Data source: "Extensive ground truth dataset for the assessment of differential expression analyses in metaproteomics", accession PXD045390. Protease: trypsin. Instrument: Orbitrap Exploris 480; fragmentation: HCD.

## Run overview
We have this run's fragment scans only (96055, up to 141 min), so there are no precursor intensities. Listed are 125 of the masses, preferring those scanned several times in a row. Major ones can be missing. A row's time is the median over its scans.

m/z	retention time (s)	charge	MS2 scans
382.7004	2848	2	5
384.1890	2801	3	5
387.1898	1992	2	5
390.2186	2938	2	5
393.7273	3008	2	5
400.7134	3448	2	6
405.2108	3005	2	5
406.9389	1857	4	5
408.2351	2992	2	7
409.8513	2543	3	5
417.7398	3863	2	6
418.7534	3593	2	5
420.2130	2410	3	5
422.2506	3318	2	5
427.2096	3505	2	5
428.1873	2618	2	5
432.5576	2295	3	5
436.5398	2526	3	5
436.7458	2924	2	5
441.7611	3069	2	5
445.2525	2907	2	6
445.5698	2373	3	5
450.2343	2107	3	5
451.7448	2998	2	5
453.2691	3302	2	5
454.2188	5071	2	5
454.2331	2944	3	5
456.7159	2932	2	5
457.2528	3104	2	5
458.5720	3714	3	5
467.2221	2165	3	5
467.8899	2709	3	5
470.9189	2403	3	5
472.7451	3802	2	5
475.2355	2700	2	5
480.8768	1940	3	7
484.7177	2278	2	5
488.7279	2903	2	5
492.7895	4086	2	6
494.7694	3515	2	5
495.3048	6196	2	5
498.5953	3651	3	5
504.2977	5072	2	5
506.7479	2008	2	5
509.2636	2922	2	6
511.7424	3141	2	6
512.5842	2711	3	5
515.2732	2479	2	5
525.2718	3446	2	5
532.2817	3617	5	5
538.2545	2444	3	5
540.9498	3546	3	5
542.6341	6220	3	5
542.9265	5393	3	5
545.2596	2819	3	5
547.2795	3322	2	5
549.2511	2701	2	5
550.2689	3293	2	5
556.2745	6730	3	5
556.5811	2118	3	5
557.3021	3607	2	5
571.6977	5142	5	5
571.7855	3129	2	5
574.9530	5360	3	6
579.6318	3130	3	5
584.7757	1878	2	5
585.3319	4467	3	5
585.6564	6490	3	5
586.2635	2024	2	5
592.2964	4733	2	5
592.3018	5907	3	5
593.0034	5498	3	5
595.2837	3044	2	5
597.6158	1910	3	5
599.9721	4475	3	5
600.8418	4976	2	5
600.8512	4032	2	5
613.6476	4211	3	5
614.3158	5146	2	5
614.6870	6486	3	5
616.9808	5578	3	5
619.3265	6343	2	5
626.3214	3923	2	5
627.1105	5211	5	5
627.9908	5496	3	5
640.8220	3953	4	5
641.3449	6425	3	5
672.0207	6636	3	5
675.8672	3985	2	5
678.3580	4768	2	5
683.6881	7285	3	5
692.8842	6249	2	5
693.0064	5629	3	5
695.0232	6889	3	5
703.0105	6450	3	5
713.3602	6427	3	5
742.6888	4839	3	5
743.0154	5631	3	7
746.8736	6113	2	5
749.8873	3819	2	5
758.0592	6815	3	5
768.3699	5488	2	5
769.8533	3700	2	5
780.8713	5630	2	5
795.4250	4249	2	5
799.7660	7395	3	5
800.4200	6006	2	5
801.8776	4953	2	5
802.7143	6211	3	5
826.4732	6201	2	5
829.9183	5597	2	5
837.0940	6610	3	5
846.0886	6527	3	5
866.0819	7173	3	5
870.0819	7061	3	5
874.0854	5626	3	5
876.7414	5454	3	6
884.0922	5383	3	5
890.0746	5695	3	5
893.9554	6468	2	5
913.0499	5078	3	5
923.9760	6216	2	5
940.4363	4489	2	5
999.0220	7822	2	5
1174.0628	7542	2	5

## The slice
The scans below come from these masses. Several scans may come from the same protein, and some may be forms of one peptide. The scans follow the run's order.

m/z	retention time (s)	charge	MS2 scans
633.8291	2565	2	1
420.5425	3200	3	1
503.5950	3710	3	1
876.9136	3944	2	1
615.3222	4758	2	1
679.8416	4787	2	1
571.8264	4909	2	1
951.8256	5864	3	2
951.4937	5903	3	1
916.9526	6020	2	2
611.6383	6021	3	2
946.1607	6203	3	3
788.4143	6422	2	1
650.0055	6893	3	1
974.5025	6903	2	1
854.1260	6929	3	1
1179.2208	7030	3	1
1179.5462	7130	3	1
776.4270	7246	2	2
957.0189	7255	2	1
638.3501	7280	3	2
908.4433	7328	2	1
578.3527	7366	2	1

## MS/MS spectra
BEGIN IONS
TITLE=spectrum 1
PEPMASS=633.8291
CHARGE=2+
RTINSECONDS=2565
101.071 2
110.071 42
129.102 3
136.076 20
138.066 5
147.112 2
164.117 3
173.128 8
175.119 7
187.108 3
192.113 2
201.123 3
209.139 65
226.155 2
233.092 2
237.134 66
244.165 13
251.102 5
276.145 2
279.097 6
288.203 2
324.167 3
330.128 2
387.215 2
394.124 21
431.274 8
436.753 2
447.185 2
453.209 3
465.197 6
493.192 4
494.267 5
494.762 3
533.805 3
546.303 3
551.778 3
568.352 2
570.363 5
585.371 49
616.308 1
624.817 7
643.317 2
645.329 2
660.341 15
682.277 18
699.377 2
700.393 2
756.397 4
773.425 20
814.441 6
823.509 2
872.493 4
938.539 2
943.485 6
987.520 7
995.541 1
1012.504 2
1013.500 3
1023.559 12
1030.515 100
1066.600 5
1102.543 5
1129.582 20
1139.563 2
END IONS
Annotated peaks: 175.119 y1, 288.203 y2, 585.371 y5, 700.393 y6, 814.441 y7, 943.485 y8, 1030.515 y9, 1129.582 y10, 237.134 b2, 324.167 b3, 453.209 b4, 682.277 b6, 1012.504 y9-H2O, 209.139 a2, 624.817 precursor-H2O^2, 173.128 internal TV-CO, 187.108 internal VS, 201.123 internal TV, 110.071 H immonium, 1013.500 y9-H2O isotope
Possible sequences:
1. HVSENDPTVLR, confident, 99%
Protein: Transcriptional regulator (RL3332, Q1ME08, Rhizobium johnstonii)
Probable second peptide in the scan: YDDVLNDQRK (2+), giving 147.112 y1, 279.097 b2, 394.124 b3, 431.274 y3, 493.192 b4, 546.303 y4, 660.341 y5, 773.425 y6, 872.493 y7, 987.520 y8, 1102.543 y9

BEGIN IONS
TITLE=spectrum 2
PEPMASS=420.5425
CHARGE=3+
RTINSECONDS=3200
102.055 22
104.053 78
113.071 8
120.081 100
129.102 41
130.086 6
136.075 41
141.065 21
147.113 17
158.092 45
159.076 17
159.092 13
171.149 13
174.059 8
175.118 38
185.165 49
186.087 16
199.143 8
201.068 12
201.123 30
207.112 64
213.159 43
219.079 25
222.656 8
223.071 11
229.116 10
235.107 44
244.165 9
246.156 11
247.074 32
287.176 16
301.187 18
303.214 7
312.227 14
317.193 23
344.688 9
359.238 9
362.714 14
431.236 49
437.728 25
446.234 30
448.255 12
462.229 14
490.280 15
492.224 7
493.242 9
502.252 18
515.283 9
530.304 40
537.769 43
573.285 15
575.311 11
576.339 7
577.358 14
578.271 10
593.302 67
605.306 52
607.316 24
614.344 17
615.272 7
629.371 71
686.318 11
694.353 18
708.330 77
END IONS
Annotated peaks: 175.118 y1, 222.656 y3^2, 287.176 y4^2, 344.688 y5^2, 437.728 y6^2, 502.252 y7^2, 537.769 y8^2, 573.285 y9^2, 186.087 b2, 493.242 y7-H2O^2, 158.092 a2, 102.055 E immonium, 159.092 W immonium
Possible sequences:
1. NAAEWDELRR, confident, 99%
Protein: Transcriptional regulator (RL3332, Q1ME08, Rhizobium johnstonii)
Probable second peptide in the scan: MDFEAAR (2+), giving 246.156 y2, 247.074 b2, 317.193 y3, 446.234 y4, 593.302 y5, 708.330 y6

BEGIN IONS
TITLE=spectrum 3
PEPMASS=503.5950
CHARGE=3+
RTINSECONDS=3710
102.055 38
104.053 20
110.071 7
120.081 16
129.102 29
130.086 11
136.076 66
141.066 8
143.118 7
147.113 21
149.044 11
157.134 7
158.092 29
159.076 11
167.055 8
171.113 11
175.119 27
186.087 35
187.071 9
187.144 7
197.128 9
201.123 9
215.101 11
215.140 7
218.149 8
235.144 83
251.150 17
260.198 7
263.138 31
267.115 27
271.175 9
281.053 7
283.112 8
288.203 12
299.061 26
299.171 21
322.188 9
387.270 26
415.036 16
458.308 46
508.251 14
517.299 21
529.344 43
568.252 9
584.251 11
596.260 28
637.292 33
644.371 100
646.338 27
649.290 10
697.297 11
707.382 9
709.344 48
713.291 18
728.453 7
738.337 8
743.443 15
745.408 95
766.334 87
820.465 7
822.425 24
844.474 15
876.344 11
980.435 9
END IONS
Annotated peaks: 175.119 y1, 288.203 y2, 387.270 y3, 458.308 y4, 529.344 y5, 644.371 y6, 743.443 y7, 251.150 b2, 322.188 b3, 508.251 b5, 637.292 b6, 766.334 b7, 980.435 b9, 158.092 y1-NH3, 271.175 y2-NH3, 738.337 a7, 102.055 E immonium, 110.071 H immonium
Possible sequences:
1. LHAADEEVDAAVIR, confident, 99%
Protein: Transcriptional regulator (RL3332, Q1ME08, Rhizobium johnstonii)

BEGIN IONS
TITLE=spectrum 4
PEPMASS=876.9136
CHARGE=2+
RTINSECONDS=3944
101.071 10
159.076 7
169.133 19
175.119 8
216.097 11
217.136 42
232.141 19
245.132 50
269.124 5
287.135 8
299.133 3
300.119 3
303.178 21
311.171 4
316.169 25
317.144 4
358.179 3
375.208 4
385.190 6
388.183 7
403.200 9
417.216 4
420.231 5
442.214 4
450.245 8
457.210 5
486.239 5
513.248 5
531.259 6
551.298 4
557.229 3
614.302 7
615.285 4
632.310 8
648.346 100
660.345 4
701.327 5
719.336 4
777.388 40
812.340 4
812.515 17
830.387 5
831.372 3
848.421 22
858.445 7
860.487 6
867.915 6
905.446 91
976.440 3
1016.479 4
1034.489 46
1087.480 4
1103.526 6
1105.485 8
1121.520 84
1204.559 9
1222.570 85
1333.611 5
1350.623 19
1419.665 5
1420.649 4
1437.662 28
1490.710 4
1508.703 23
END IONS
Annotated peaks: 175.119 y1, 232.141 y2, 303.178 y3, 450.245 y4, 551.298 y5, 648.346 y6, 777.388 y7, 848.421 y8, 905.446 y9, 1034.489 y10, 1121.520 y11, 1222.570 y12, 1350.623 y13, 1437.662 y14, 1508.703 y15, 245.132 b2, 316.169 b3, 403.200 b4, 531.259 b5, 632.310 b6, 719.336 b7, 976.440 b10, 1105.485 b11, 1016.479 y10-H2O, 1204.559 y12-H2O, 1333.611 y13-NH3, 385.190 b4-H2O, 513.248 b5-H2O, 614.302 b6-H2O, 615.285 b6-NH3, 701.327 b7-H2O, 1087.480 b11-H2O, 217.136 a2, 375.208 a4, 867.915 precursor-H2O^2, 159.076 internal AS, 216.097 internal SQ, 269.124 internal ASQ-H2O, 287.135 internal ASQ, 299.133 internal SQT-H2O, 317.144 internal SQT, 388.183 internal ASQT, 417.216 internal PTFA, 101.071 Q immonium
Possible sequences:
1. LMASQTSEGAEPTFAGR, confident, 99%
Protein: Transcriptional regulator (RL3332, Q1ME08, Rhizobium johnstonii)

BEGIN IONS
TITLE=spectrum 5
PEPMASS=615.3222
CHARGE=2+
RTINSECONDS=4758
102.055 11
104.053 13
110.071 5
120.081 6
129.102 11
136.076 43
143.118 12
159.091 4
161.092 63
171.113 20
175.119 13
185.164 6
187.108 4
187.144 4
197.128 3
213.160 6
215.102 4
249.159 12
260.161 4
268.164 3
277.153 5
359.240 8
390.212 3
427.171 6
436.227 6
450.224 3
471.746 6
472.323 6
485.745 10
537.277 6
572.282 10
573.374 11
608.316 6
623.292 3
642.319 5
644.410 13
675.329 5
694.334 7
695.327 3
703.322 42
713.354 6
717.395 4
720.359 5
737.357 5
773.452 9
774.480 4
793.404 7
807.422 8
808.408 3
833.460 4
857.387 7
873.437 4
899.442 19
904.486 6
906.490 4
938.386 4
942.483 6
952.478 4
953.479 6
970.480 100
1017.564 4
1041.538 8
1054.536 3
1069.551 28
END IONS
Annotated peaks: 161.092 y2, 260.161 y3, 953.479 y10, 277.153 b2, 572.282 b5, 703.322 b6, 899.442 b8, 450.224 b8^2, 970.480 b9, 485.745 b9^2, 1069.551 b10, 952.478 b9-H2O, 249.159 a2, 675.329 a6, 942.483 a9, 143.118 internal VA-CO, 171.113 internal VA, 197.128 internal PV, 268.164 internal PVA, 104.053 M immonium, 110.071 H immonium, 136.076 Y immonium
Possible sequences:
1. YLTGHMPVAVAA, confident, 99%
Protein: Thioredoxin reductase (trxB, Q1MDR1, Rhizobium johnstonii)

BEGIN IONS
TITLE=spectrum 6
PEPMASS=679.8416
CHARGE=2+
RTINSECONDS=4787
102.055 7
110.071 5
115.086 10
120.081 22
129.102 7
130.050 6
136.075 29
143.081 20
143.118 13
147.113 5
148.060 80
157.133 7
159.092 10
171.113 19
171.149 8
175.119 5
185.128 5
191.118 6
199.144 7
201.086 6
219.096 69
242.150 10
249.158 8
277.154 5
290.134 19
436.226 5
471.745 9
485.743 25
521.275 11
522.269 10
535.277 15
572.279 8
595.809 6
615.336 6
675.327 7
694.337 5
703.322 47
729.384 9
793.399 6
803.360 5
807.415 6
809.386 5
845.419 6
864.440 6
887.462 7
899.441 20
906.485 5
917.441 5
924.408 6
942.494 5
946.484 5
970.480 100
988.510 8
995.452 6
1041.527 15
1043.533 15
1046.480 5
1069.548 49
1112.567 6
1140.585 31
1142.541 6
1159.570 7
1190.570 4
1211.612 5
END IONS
Against scan 5, this peptide measures about 129.04 Da heavier. Shared peaks include that scan's b2, b5, b6, b8, b9, b9^2 and b10. Moved by the same mass: scan 5's y2 to 290.134 (y3 here).
Annotated peaks: 148.060 y1, 219.096 y2, 290.134 y3, 277.154 b2, 572.279 b5, 703.322 b6, 899.441 b8, 970.480 b9, 485.743 b9^2, 1069.548 b10, 535.277 b10^2, 1140.585 b11, 1211.612 b12, 130.050 y1-H2O, 201.086 y2-H2O, 249.158 a2, 675.327 a6, 115.086 internal AA-CO, 143.081 internal AA, 143.118 internal VA-CO, 171.113 internal VA, 242.150 internal AVA, 102.055 E immonium, 110.071 H immonium, 136.075 Y immonium
Possible sequences:
1. YLTGHMPVAVAAE, confident, 99%
Protein: Thioredoxin reductase (trxB, Q1MDR1, Rhizobium johnstonii)

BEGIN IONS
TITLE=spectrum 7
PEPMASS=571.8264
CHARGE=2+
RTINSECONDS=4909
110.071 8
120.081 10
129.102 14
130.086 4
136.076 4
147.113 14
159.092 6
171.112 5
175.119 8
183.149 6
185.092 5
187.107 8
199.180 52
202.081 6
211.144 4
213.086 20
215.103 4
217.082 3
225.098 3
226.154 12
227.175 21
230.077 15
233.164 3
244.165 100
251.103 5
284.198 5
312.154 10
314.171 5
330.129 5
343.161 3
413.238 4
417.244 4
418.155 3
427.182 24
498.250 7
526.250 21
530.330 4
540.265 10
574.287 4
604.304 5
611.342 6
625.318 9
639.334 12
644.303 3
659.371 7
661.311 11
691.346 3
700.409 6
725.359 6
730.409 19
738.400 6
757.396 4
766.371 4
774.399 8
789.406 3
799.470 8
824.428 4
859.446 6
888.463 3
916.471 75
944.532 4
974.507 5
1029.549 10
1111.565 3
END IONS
Annotated peaks: 175.119 y1, 417.244 y3, 530.330 y4, 659.371 y5, 730.409 y6, 859.446 y7, 916.471 y8, 1029.549 y9, 227.175 b2, 284.198 b3, 413.238 b4, 199.180 a2, 314.171 internal AEL, 330.129 internal EAE
Possible sequences:
1. LLGEAELIER, confident, 99%
Protein: Transcriptional regulator (RL3332, Q1ME08, Rhizobium johnstonii)

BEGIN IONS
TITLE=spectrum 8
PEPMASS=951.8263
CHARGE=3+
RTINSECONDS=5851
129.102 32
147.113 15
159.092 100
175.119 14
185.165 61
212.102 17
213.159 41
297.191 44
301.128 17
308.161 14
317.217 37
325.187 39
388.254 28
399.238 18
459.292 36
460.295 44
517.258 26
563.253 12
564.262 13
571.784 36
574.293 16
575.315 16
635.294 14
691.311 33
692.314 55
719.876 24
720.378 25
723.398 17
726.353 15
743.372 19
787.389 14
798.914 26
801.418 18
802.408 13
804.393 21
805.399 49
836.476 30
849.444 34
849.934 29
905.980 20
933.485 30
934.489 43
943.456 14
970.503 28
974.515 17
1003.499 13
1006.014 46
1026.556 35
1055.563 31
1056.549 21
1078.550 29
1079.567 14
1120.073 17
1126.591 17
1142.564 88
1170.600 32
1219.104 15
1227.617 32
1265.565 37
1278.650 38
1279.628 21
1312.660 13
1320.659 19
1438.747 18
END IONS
Annotated peaks: 175.119 y1, 801.418 y8, 1142.564 y11, 571.784 y11^2, 1438.747 y14, 719.876 y14^2, 798.914 y16^2, 849.444 y17^2, 905.980 y18^2, 970.503 y19^2, 1006.014 y20^2, 1055.563 y21^2, 1120.073 y22^2, 1170.600 y23^2, 1227.617 y24^2, 1320.659 y25^2, 213.159 b2, 399.238 b3, 743.372 b6, 1219.104 y24-NH3^2, 726.353 b6-NH3, 185.165 a2, 297.191 internal PAK, 301.128 internal WN, 159.092 W immonium, 720.378 y14^2 isotope
Possible sequences:
1. VLWNTEVAEITGTPAKPPM[Oxidation]PQSVSGAR with an M+1 precursor, confident, 99%
Protein: Thioredoxin reductase (trxB, Q1MDR1, Rhizobium johnstonii)

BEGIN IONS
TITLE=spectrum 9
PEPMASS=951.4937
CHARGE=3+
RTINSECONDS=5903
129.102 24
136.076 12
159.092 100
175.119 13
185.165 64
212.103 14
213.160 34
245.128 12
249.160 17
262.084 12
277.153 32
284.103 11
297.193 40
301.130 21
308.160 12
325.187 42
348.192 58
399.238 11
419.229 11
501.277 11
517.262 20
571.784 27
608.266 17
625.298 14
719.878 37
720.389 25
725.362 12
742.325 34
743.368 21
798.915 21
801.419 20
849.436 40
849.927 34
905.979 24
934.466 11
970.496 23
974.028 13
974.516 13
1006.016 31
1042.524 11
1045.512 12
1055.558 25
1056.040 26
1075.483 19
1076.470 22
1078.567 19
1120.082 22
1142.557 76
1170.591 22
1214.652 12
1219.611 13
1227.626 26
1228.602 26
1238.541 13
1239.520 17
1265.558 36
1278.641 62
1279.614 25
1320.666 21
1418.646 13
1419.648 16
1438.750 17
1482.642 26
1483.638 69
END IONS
Annotated peaks: 175.119 y1, 801.419 y8, 1045.512 y10, 1142.557 y11, 571.784 y11^2, 1438.750 y14, 719.878 y14^2, 798.915 y16^2, 849.436 y17^2, 905.979 y18^2, 970.496 y19^2, 1006.016 y20^2, 1055.558 y21^2, 1120.082 y22^2, 1170.591 y23^2, 1227.626 y24^2, 1320.666 y25^2, 213.160 b2, 399.238 b3, 743.368 b6, 1042.524 b9, 1078.567 y11-CH4SO, 725.362 b6-H2O, 185.165 a2, 297.193 internal PAK, 301.130 internal WN, 159.092 W immonium
Possible sequences:
1. VLWNTEVAEITGTPAKPPM[Oxidation]PQSVSGAR, confident, 99%
Protein: Thioredoxin reductase (trxB, Q1MDR1, Rhizobium johnstonii)

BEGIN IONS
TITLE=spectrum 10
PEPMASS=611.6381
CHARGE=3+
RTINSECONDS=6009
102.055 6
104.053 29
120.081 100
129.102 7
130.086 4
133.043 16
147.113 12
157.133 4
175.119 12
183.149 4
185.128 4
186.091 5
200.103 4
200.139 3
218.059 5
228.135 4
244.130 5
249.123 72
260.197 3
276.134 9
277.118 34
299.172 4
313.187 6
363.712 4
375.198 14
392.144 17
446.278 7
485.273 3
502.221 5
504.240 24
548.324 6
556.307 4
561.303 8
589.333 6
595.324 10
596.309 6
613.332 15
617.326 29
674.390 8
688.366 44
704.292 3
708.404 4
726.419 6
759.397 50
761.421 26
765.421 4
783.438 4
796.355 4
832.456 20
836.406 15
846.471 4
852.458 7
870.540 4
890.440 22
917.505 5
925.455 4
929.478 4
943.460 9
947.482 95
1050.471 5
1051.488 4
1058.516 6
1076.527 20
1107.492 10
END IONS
Annotated peaks: 175.119 y1, 375.198 y3, 504.240 y4, 617.326 y5, 688.366 y6, 759.397 y7, 890.440 y8, 1050.471 y9, 1107.492 y10, 200.103 b2, 313.187 b3, 485.273 b5, 556.307 b6, 613.332 b7, 726.419 b8, 783.438 b9, 943.460 b10, 595.324 b7-H2O, 596.309 b7-NH3, 708.404 b8-H2O, 765.421 b9-H2O, 925.455 b10-H2O, 228.135 internal GLG, 244.130 internal TAA, 299.172 internal AGLG, 102.055 E immonium, 104.053 M immonium, 133.043 C(cam) immonium
Possible sequences:
1. QAITAAGLGC[Carbamidomethyl]MAALEAER, confident, 99%
Protein: Thioredoxin reductase (trxB, Q1MDR1, Rhizobium johnstonii)
Probable second peptide in the scan: FEDASLDWIK (2+), giving 147.113 y1, 260.197 y2, 277.118 b2, 392.144 b3, 446.278 y3, 561.303 y4, 674.390 y5, 761.421 y6, 832.456 y7, 947.482 y8, 1076.527 y9

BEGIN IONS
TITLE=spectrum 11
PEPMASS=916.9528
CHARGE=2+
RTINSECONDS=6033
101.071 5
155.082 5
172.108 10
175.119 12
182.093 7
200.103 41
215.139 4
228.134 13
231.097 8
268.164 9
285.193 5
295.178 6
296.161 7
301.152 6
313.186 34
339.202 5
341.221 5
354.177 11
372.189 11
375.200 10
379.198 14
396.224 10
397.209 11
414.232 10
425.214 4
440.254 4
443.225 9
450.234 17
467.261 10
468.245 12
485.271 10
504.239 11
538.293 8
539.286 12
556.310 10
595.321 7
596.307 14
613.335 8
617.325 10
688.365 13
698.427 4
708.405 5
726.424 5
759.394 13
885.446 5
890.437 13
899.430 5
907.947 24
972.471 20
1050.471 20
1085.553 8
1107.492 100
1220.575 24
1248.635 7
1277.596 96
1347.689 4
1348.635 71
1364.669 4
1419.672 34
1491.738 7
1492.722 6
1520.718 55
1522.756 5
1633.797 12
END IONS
Same neutral mass as scan 10, at another charge and at about the same time. The peaks in common include that scan's y3, y4, y5, y6, y7, y8, y9 and y10.
Annotated peaks: 175.119 y1, 375.200 y3, 504.239 y4, 617.325 y5, 688.365 y6, 759.394 y7, 890.437 y8, 1050.471 y9, 1107.492 y10, 1220.575 y11, 1277.596 y12, 1348.635 y13, 1419.672 y14, 1520.718 y15, 1633.797 y16, 200.103 b2, 313.186 b3, 414.232 b4, 485.271 b5, 556.310 b6, 613.335 b7, 182.093 b2-H2O, 295.178 b3-H2O, 296.161 b3-NH3, 396.224 b4-H2O, 397.209 b4-NH3, 467.261 b5-H2O, 468.245 b5-NH3, 538.293 b6-H2O, 539.286 b6-NH3, 595.321 b7-H2O, 596.307 b7-NH3, 708.405 b8-H2O, 101.071 a1, 172.108 a2, 285.193 a3, 907.947 precursor-H2O^2, 215.139 internal IT, 228.134 internal GLG, 301.152 internal TAAG
Possible sequences:
1. QAITAAGLGC[Carbamidomethyl]MAALEAER, confident, 99%
Protein: Thioredoxin reductase (trxB, Q1MDR1, Rhizobium johnstonii)

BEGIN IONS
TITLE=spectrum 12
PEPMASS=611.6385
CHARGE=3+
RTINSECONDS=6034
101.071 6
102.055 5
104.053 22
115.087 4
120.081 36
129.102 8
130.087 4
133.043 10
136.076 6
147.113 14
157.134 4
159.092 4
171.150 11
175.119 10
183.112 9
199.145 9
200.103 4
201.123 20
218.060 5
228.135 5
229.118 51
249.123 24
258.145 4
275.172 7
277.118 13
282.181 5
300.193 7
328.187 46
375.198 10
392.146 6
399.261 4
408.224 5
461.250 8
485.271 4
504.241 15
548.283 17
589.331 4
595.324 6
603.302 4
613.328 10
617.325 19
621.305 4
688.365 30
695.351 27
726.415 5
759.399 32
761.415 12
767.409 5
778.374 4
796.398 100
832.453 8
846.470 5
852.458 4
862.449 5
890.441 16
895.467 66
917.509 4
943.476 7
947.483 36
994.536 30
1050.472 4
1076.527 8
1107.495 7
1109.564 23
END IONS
Same precursor as scan 10 and at about the same time. Recurring here: that scan's y3, y4, y5, y6, y7, y8, y9 and y10.
Annotated peaks: 175.119 y1, 375.198 y3, 504.241 y4, 617.325 y5, 688.365 y6, 759.399 y7, 890.441 y8, 1050.472 y9, 1107.495 y10, 200.103 b2, 485.271 b5, 613.328 b7, 726.415 b8, 595.324 b7-H2O, 101.071 a1, 228.135 internal GLG, 102.055 E immonium, 104.053 M immonium, 133.043 C(cam) immonium
Possible sequences:
1. QAITAAGLGC[Carbamidomethyl]MAALEAER, confident, 99%
Protein: Thioredoxin reductase (trxB, Q1MDR1, Rhizobium johnstonii)
Probable second peptide in the scan: LDVVTFSWQK (2+), giving 147.113 y1, 229.118 b2, 275.172 y2, 328.187 b3, 461.250 y3, 548.283 y4, 695.351 y5, 796.398 y6, 895.467 y7, 994.536 y8, 1109.564 y9

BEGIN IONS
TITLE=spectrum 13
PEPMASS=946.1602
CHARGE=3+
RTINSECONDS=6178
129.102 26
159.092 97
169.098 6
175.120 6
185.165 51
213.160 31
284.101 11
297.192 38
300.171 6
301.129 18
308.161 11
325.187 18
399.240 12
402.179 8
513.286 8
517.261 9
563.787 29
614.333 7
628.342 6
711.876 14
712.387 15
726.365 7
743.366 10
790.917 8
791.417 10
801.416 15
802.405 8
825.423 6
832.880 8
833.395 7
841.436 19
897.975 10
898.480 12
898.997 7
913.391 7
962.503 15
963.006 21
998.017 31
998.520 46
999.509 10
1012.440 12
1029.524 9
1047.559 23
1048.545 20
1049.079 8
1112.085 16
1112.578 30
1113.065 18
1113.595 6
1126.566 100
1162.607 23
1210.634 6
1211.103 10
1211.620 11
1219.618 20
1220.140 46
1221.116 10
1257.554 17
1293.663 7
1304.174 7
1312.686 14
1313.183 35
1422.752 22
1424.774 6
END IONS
Relative to scan 9, the neutral mass is about 16.00 Da lighter. Recurring here: scan 9's b2, b3, b6, y1 and y8. Shifted by that mass, divided by the ion's charge: that scan's y10 to 1029.524, y11 to 1126.566, y11^2 to 563.787, y14 to 1422.752, y14^2 to 711.876.
Annotated peaks: 175.120 y1, 801.416 y8, 1029.524 y10, 1126.566 y11, 563.787 y11^2, 1422.752 y14, 711.876 y14^2, 790.917 y16^2, 841.436 y17^2, 897.975 y18^2, 962.503 y19^2, 998.017 y20^2, 1047.559 y21^2, 1112.085 y22^2, 1162.607 y23^2, 1219.618 y24^2, 1312.686 y25^2, 213.160 b2, 399.240 b3, 513.286 b4, 614.333 b5, 743.366 b6, 1210.634 y24-H2O^2, 1211.103 y24-NH3^2, 825.423 b7-NH3, 185.165 a2, 169.098 internal PA, 297.192 internal PAK, 300.171 internal LW, 301.129 internal WN, 402.179 internal WNT, 159.092 W immonium, 791.417 y16^2 isotope, 898.480 y18^2 isotope, 963.006 y19^2 isotope, 998.520 y20^2 isotope, 1112.578 y22^2 isotope, 1313.183 y25^2 isotope
Possible sequences:
1. VLWNTEVAEITGTPAKPPMPQSVSGAR, confident, 99%
Protein: Thioredoxin reductase (trxB, Q1MDR1, Rhizobium johnstonii)

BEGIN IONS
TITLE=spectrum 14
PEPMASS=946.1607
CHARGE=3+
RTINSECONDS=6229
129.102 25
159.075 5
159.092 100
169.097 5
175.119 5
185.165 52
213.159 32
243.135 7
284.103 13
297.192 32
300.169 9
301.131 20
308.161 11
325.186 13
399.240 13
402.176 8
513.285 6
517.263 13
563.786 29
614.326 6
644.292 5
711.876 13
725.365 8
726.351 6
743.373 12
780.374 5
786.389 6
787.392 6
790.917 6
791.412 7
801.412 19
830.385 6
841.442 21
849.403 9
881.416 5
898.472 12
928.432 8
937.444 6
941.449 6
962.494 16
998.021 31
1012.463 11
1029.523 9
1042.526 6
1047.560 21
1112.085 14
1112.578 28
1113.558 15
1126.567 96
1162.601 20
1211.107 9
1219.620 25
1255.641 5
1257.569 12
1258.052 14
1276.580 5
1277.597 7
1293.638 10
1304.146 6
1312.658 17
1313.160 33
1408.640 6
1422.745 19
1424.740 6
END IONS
Same precursor as scan 13. The peaks in common include that scan's y17^2, y19^2, y20^2, y21^2, y22^2, y23^2, y24^2 and y25^2.
Annotated peaks: 175.119 y1, 801.412 y8, 1029.523 y10, 1126.567 y11, 563.786 y11^2, 1422.745 y14, 711.876 y14^2, 790.917 y16^2, 841.442 y17^2, 962.494 y19^2, 998.021 y20^2, 1047.560 y21^2, 1112.085 y22^2, 1162.601 y23^2, 1219.620 y24^2, 1312.658 y25^2, 213.159 b2, 399.240 b3, 513.285 b4, 614.326 b5, 743.373 b6, 1042.526 b9, 1211.107 y24-NH3^2, 1304.146 y25-NH3^2, 725.365 b6-H2O, 726.351 b6-NH3, 185.165 a2, 159.075 internal TG, 169.097 internal PA, 243.135 internal EI, 297.192 internal PAK, 300.169 internal LW, 301.131 internal WN, 402.176 internal WNT, 159.092 W immonium, 791.412 y16^2 isotope, 1112.578 y22^2 isotope, 1313.160 y25^2 isotope
Possible sequences:
1. VLWNTEVAEITGTPAKPPMPQSVSGAR, confident, 99%
Protein: Thioredoxin reductase (trxB, Q1MDR1, Rhizobium johnstonii)

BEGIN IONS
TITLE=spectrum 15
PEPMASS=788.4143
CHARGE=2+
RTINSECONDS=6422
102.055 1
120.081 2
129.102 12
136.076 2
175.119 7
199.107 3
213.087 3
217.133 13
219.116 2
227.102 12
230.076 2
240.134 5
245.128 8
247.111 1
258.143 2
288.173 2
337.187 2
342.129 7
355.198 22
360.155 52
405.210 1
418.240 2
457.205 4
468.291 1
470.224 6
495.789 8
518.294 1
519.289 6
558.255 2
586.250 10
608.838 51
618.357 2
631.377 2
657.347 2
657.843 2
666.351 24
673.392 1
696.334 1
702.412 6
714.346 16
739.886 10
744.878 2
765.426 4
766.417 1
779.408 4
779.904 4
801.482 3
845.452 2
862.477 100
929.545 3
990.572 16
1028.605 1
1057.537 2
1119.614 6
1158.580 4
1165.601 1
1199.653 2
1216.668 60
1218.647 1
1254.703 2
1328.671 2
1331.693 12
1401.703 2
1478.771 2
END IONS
Annotated peaks: none made
Possible sequences: unknown
Several fragments fit a peptide of similar m/z: EYATVEGDTGSPEVQVAILTER (3+), giving 175.119 y1, 405.210 y3, 518.294 y4, 631.377 y5, 702.412 y6, 801.482 y7, 929.545 y8, 1028.605 y9, 1254.703 y11

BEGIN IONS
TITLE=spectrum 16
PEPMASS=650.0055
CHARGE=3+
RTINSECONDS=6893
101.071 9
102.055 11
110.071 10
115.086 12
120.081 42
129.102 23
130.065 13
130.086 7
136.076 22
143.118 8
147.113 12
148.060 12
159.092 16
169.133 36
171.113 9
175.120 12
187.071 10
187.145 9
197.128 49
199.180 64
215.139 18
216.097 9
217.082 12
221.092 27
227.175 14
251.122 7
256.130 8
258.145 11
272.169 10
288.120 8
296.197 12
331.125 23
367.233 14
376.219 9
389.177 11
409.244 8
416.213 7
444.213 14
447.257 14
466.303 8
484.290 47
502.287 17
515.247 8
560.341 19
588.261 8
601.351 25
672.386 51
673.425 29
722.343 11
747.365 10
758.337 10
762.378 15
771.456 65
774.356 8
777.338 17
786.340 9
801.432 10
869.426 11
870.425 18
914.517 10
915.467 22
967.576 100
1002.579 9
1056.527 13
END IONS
Annotated peaks: 147.113 y1, 376.219 y4, 447.257 y5, 560.341 y6, 673.425 y7, 1002.579 y10, 217.082 b2, 588.261 b6, 129.102 y1-H2O, 130.086 y1-NH3, 258.145 y3-NH3, 915.467 y18-NH3^2, 101.071 Q immonium, 159.092 W immonium
Possible sequences:
1. TDSGQVWTADTLIIATGAK, confident, 99%
Protein: Thioredoxin reductase (trxB, Q1MDR1, Rhizobium johnstonii)
Probable second peptide in the scan: YGLPVVAVVMPR (2+), giving 175.120 y1, 221.092 b2, 601.351 y5, 672.386 y6, 771.456 y7, 967.576 y9

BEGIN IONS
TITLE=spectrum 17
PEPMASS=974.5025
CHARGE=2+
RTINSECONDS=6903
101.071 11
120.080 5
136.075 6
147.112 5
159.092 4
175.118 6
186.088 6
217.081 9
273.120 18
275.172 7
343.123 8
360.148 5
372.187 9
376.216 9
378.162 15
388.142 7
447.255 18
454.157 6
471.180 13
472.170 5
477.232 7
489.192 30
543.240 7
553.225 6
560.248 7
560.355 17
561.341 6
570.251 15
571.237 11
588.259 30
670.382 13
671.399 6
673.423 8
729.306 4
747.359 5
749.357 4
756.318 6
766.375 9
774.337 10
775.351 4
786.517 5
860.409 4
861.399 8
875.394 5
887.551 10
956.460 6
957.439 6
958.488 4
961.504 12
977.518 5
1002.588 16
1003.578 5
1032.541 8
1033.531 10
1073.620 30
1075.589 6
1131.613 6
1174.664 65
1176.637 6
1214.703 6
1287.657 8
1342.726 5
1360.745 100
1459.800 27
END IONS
Same neutral mass as scan 16, in a different charge state and at about the same time. Recurring here: that scan's b2, b6, y1, y4, y5, y7 and y10.
Annotated peaks: 147.112 y1, 275.172 y3, 376.216 y4, 447.255 y5, 673.423 y7, 786.517 y8, 887.551 y9, 1002.588 y10, 1073.620 y11, 1174.664 y12, 1360.745 y13, 1459.800 y14, 217.081 b2, 489.192 b5, 588.259 b6, 774.337 b7, 875.394 b8, 1342.726 y13-H2O, 343.123 b4-H2O, 471.180 b5-H2O, 472.170 b5-NH3, 570.251 b6-H2O, 571.237 b6-NH3, 756.318 b7-H2O, 186.088 internal GQ, 273.120 internal SGQ, 372.187 internal SGQV, 388.142 internal DSGQ, 101.071 Q immonium, 159.092 W immonium
Possible sequences:
1. TDSGQVWTADTLIIATGAK, confident, 99%
Protein: Thioredoxin reductase (trxB, Q1MDR1, Rhizobium johnstonii)

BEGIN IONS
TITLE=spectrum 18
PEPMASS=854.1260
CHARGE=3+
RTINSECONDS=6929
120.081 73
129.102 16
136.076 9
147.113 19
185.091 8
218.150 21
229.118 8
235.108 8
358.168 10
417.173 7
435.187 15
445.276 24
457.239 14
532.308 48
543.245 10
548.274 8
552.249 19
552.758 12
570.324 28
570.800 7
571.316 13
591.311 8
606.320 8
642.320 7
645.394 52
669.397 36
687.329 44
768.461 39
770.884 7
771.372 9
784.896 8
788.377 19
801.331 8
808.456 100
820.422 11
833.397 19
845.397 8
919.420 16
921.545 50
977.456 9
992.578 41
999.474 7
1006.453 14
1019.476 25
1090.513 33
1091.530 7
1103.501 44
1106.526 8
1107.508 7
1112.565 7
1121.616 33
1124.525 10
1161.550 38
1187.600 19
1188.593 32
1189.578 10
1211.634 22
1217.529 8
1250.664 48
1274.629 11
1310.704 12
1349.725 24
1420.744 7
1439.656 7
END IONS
Annotated peaks: 147.113 y1, 218.150 y2, 445.276 y4, 532.308 y5, 645.394 y6, 808.456 y7, 921.545 y8, 992.578 y9, 1121.616 y10, 1250.664 y11, 1349.725 y12, 358.168 b3, 457.239 b4, 570.324 b5, 669.397 b6, 768.461 b7, 570.800 b12^2, 1211.634 b13, 606.320 b13^2, 1310.704 b14, 784.896 b16^2, 820.422 b17^2, 129.102 y1-H2O, 229.118 internal VE, 136.076 Y immonium
Possible sequences:
1. NKDVIVVGGGNSAVEEALYLSNIAK, confident, 99%
Protein: Thioredoxin reductase (trxB, Q1MDR1, Rhizobium johnstonii)
Probable second peptide in the scan: QKEDLFSEFFANPSMTPEDAQK (3+), giving 687.329 y6, 788.377 y7, 919.420 y8, 977.456 b8, 1006.453 y9, 1103.501 y10, 1124.525 b9

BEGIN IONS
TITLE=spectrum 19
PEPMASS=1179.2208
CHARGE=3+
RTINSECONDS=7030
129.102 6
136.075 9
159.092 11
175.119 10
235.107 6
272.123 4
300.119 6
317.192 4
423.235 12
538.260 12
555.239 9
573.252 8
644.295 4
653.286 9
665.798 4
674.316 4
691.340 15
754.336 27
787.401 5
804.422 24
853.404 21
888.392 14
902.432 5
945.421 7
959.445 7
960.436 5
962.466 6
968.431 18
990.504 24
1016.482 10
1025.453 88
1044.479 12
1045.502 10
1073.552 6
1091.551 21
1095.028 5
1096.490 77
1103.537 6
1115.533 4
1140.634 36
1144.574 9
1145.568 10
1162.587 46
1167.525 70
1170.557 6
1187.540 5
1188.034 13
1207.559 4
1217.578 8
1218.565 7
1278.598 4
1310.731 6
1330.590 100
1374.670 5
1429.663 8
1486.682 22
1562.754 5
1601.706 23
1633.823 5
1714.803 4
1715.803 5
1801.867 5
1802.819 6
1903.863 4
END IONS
Annotated peaks: 175.119 y1, 423.235 y3, 538.260 y4, 653.286 y5, 754.336 y6, 853.404 y7, 968.431 y8, 1025.453 y9, 1096.490 y10, 1167.525 y11, 1330.590 y12, 665.798 y12^2, 1429.663 y13, 1486.682 y14, 1601.706 y15, 1714.803 y16, 1187.540 y23^2, 691.340 b6, 804.422 b7, 990.504 b8, 1091.551 b9, 1162.587 b10, 1374.670 b12, 1562.754 b14, 1103.537 b21^2, 674.316 b6-NH3, 787.401 b7-NH3, 1144.574 b10-H2O, 1145.568 b10-NH3, 902.432 b17-H2O^2, 1016.482 b19-H2O^2, 1095.028 b21-NH3^2, 235.107 internal YA, 272.123 internal DGV, 300.119 internal PDS, 573.252 internal PDSTAT, 136.075 Y immonium, 159.092 W immonium, 1715.803 y16 isotope
Possible sequences:
1. LKDNGYLWTAPDSTATSLDGVYAAGDVTDDTFR, confident, 99%
Protein: Thioredoxin reductase (trxB, Q1MDR1, Rhizobium johnstonii)

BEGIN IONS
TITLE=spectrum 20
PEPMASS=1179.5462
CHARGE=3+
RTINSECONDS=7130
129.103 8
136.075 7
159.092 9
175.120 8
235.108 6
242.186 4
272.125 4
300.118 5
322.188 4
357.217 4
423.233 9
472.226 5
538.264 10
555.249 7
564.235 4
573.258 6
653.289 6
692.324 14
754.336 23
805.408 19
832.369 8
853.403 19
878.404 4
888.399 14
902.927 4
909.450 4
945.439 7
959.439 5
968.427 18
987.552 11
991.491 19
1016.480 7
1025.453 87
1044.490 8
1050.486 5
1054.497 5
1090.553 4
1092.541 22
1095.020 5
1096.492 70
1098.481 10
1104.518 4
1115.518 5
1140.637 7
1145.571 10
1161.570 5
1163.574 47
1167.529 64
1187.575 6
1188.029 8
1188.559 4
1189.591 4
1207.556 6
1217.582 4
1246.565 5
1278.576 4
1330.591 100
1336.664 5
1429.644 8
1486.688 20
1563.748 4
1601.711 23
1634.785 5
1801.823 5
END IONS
Against scan 19, this peptide measures about 0.98 Da heavier. Shared peaks include scan 19's y8, y9, y10, y11, y12, y13, y14 and y15. Moved by the same mass: that scan's b6 to 692.324, b7 to 805.408, b8 to 991.491, b9 to 1092.541, b10 to 1163.574.
Annotated peaks: 175.120 y1, 322.188 y2, 423.233 y3, 538.264 y4, 653.289 y5, 754.336 y6, 853.403 y7, 968.427 y8, 1025.453 y9, 1096.492 y10, 1167.529 y11, 1330.591 y12, 1429.644 y13, 1486.688 y14, 1601.711 y15, 1801.823 y17, 242.186 b2, 357.217 b3, 692.324 b6, 805.408 b7, 991.491 b8, 1092.541 b9, 1163.574 b10, 1563.748 b14, 1634.785 b15, 1054.497 b20^2, 1145.571 b10-H2O, 902.927 b17-H2O^2, 1095.020 b21-H2O^2, 235.108 internal YA, 272.125 internal DGV, 300.118 internal PDS, 136.075 Y immonium, 159.092 W immonium
Possible sequences:
1. LKDN[Deamidated]GYLWTAPDSTATSLDGVYAAGDVTDDTFR, probable, 95%
Protein: Thioredoxin reductase (trxB, Q1MDR1, Rhizobium johnstonii)

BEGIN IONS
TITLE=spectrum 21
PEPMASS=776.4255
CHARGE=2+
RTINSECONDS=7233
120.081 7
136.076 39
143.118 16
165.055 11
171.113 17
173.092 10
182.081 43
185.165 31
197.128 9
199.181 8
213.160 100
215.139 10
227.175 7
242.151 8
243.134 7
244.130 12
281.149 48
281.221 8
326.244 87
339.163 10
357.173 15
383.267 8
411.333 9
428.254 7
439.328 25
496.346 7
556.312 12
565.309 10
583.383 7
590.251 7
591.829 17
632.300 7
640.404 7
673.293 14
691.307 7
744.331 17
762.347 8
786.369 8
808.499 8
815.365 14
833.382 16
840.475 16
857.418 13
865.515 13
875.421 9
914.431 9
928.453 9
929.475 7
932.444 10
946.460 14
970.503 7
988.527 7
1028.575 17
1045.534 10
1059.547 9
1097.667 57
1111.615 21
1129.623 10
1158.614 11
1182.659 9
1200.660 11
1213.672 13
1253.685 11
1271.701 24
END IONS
Annotated peaks: 182.081 y1, 281.149 y2, 213.160 b2, 326.244 b3, 439.328 b4, 496.346 b5, 583.383 b6, 640.404 b7, 808.499 b9, 865.515 b10, 1028.575 b11, 1129.623 b12, 1200.660 b13, 1271.701 b14, 1111.615 b12-H2O, 1182.659 b13-H2O, 1253.685 b14-H2O, 185.165 a2, 411.333 a4, 143.118 internal IG-CO, 171.113 internal IG, 173.092 internal TA, 199.181 internal LI-CO, 227.175 internal LI, 242.151 internal AAV, 244.130 internal TAA, 136.076 Y immonium
Possible sequences:
1. VLIIGSGPAGYTAAVY, confident, 99%
Protein: Thioredoxin reductase (trxB, Q1MDR1, Rhizobium johnstonii)

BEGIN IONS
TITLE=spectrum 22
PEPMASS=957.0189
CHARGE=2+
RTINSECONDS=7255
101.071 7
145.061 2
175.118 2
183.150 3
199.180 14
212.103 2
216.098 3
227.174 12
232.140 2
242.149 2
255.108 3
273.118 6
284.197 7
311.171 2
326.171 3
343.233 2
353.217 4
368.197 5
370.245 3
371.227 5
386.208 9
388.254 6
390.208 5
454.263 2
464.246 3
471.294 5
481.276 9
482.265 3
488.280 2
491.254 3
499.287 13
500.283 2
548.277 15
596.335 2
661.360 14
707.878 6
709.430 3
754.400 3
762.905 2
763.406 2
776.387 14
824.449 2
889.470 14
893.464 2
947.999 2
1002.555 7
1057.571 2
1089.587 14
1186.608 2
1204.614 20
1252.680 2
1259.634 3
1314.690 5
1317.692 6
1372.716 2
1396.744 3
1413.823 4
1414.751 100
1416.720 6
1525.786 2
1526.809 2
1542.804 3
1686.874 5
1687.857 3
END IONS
Annotated peaks: 175.118 y1, 232.140 y2, 390.208 y4, 491.254 y5, 548.277 y6, 661.360 y7, 776.387 y8, 889.470 y9, 1002.555 y10, 1089.587 y11, 1204.614 y12, 1317.692 y13, 1414.751 y14, 707.878 y14^2, 1542.804 y15, 1686.874 y17, 227.174 b2, 284.197 b3, 371.227 b4, 499.287 b5, 596.335 b6, 824.449 b8, 1252.680 b12, 1186.608 y12-H2O, 1396.744 y14-H2O, 1525.786 y15-NH3, 762.905 y15-H2O^2, 353.217 b4-H2O, 481.276 b5-H2O, 893.464 b9-H2O, 199.180 a2, 343.233 a4, 471.294 a5, 145.061 internal GS, 216.098 internal SQ, 255.108 internal GSQ-H2O, 273.118 internal GSQ, 326.171 internal PID, 101.071 Q immonium, 763.406 y15-H2O^2 isotope
Possible sequences:
1. LLGSQPIDSLLDLGTGTGR, confident, 99%
Protein: Transcriptional regulator (RL3332, Q1ME08, Rhizobium johnstonii)

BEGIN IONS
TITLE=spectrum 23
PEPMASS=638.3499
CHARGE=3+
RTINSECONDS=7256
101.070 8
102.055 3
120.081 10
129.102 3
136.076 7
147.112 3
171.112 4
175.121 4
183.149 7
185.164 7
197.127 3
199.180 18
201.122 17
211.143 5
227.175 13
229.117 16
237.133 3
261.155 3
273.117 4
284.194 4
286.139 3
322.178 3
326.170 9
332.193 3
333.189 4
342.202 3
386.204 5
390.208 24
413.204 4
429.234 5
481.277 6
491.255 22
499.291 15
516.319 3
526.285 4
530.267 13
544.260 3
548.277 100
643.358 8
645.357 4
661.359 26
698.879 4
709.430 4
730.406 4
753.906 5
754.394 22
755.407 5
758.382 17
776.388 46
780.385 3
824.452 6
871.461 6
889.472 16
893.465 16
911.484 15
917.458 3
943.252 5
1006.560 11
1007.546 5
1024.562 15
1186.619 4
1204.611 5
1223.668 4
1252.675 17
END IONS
The same neutral mass as scan 22, at another charge and at about the same time. Shared peaks include that scan's y1, y4, y5, y6, y7, y8, y9 and y12.
Annotated peaks: 175.121 y1, 333.189 y3, 390.208 y4, 491.255 y5, 548.277 y6, 661.359 y7, 776.388 y8, 889.472 y9, 1204.611 y12, 227.175 b2, 284.194 b3, 499.291 b5, 709.430 b7, 824.452 b8, 911.484 b9, 1024.562 b10, 1252.675 b12, 530.267 y6-H2O, 643.358 y7-H2O, 322.178 y7-H2O^2, 758.382 y8-H2O, 871.461 y9-H2O, 1186.619 y12-H2O, 698.879 y14-H2O^2, 481.277 b5-H2O, 893.465 b9-H2O, 1006.560 b10-H2O, 1007.546 b10-NH3, 199.180 a2, 171.112 internal LG, 183.149 internal PI-CO, 201.122 internal SL, 211.143 internal PI, 229.117 internal ID, 273.117 internal GSQ, 286.139 internal DLG, 326.170 internal PID, 342.202 internal LLD, 386.204 internal LGSQ, 413.204 internal PIDS, 429.234 internal IDSL, 526.285 internal PIDSL, 101.070 Q immonium
Possible sequences:
1. LLGSQPIDSLLDLGTGTGR, confident, 99%
Protein: Transcriptional regulator (RL3332, Q1ME08, Rhizobium johnstonii)

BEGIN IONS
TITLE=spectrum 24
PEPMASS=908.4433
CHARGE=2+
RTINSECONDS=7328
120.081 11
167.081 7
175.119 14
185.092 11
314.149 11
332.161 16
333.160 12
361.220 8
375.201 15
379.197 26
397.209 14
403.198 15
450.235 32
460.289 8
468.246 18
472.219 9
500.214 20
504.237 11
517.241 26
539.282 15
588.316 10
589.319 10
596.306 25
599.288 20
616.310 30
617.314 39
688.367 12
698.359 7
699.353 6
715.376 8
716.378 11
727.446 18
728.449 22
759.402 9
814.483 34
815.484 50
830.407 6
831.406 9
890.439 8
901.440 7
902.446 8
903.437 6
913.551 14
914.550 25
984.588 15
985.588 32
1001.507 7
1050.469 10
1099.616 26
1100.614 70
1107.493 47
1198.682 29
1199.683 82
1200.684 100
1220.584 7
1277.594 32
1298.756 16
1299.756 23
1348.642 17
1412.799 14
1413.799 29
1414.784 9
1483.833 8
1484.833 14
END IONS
Compared with scan 11, the neutral mass is about 17.02 Da lighter. Recurring here: scan 11's y6, y7, y8, y9, y10, y11, y12 and y13. Shifted by that mass: that scan's b4 to 397.209, b5 to 468.246, b6 to 539.282, b7 to 596.306.
Annotated peaks: 175.119 y1, 375.201 y3, 504.237 y4, 688.367 y6, 759.402 y7, 890.439 y8, 1050.469 y9, 1107.493 y10, 1220.584 y11, 1277.594 y12, 1348.642 y13, 397.209 b4, 468.246 b5, 539.282 b6, 596.306 b7, 379.197 b4-H2O, 450.235 b5-H2O
Possible sequences:
1. [Gln->pyro-Glu]-QAITAAGLGC[Carbamidomethyl]MAALEAER, confident, 99%
Protein: Thioredoxin reductase (trxB, Q1MDR1, Rhizobium johnstonii)

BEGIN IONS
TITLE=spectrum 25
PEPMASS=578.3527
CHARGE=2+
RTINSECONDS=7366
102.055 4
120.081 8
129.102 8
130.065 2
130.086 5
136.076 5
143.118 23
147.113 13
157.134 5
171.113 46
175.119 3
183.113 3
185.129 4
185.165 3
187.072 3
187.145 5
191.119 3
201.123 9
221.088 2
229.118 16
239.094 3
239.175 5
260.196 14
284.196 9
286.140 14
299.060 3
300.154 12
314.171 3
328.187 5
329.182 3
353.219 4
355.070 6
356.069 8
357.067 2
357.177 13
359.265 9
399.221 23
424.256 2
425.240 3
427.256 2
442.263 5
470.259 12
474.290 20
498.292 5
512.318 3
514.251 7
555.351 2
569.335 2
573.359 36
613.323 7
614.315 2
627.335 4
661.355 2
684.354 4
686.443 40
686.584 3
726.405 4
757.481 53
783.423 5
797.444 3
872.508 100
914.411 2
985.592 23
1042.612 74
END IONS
Annotated peaks: 147.113 y1, 260.196 y2, 359.265 y3, 474.290 y4, 573.359 y5, 686.443 y6, 757.481 y7, 872.508 y8, 985.592 y9, 1042.612 y10, 171.113 b2, 284.196 b3, 399.221 b4, 470.259 b5, 797.444 b8, 129.102 y1-H2O, 130.086 y1-NH3, 555.351 y5-H2O, 143.118 a2, 442.263 a5, 157.134 internal AL-CO, 185.129 internal AL, 187.072 internal DA, 201.123 internal LD-CO, 229.118 internal LD, 286.140 internal GLD, 300.154 internal LDA, 314.171 internal VDV, 328.187 internal LVD, 357.177 internal GLDA, 427.256 internal LVDV
Possible sequences:
1. LGLDALVDVLK, confident, 99%
Protein: Transcriptional regulator (RL3332, Q1ME08, Rhizobium johnstonii)

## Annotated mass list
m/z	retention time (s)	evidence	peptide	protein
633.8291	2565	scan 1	HVSENDPTVLR	Transcriptional regulator (Q1ME08)
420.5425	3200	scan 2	NAAEWDELRR	Transcriptional regulator (Q1ME08)
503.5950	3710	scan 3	LHAADEEVDAAVIR	Transcriptional regulator (Q1ME08)
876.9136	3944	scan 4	LMASQTSEGAEPTFAGR	Transcriptional regulator (Q1ME08)
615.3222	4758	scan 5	YLTGHMPVAVAA	trxB
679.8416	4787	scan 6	YLTGHMPVAVAAE	trxB
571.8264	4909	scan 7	LLGEAELIER	Transcriptional regulator (Q1ME08)
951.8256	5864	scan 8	VLWNTEVAEITGTPAKPPM[Oxidation]PQSVSGAR with an M+1 precursor	trxB
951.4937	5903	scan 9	VLWNTEVAEITGTPAKPPM[Oxidation]PQSVSGAR	trxB
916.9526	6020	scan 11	QAITAAGLGC[Carbamidomethyl]MAALEAER	trxB
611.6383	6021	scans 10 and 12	QAITAAGLGC[Carbamidomethyl]MAALEAER	trxB
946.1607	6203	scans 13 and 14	VLWNTEVAEITGTPAKPPMPQSVSGAR	trxB
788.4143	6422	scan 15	unknown	-
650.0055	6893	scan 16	TDSGQVWTADTLIIATGAK	trxB
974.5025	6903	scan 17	TDSGQVWTADTLIIATGAK	trxB
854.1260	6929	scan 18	NKDVIVVGGGNSAVEEALYLSNIAK	trxB
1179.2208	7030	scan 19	LKDNGYLWTAPDSTATSLDGVYAAGDVTDDTFR	trxB
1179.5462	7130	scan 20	LKDN[Deamidated]GYLWTAPDSTATSLDGVYAAGDVTDDTFR	trxB
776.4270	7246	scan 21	VLIIGSGPAGYTAAVY	trxB
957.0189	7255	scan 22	LLGSQPIDSLLDLGTGTGR	Transcriptional regulator (Q1ME08)
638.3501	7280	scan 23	LLGSQPIDSLLDLGTGTGR	Transcriptional regulator (Q1ME08)
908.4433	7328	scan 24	[Gln->pyro-Glu]-QAITAAGLGC[Carbamidomethyl]MAALEAER	trxB
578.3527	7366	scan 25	LGLDALVDVLK	Transcriptional regulator (Q1ME08)

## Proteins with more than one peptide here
- Scans 1, 2, 3, 4, 7, 22, 23 and 25: 7 peptides of Transcriptional regulator (RL3332, Q1ME08, Rhizobium johnstonii). These scans cover residues 7-17, 58-67, 94-104, 127-169 and 324-340 of its 341 residues.
- Scans 5, 6, 8, 9, 10, 11, 12, 13, 14, 16, 17, 18, 19, 20, 21 and 24: 8 peptides of Thioredoxin reductase (trxB, Q1MDR1, Rhizobium johnstonii). These scans cover residues 8-23, 98-116, 146-170, 199-225 and 261-324 of its 324 residues.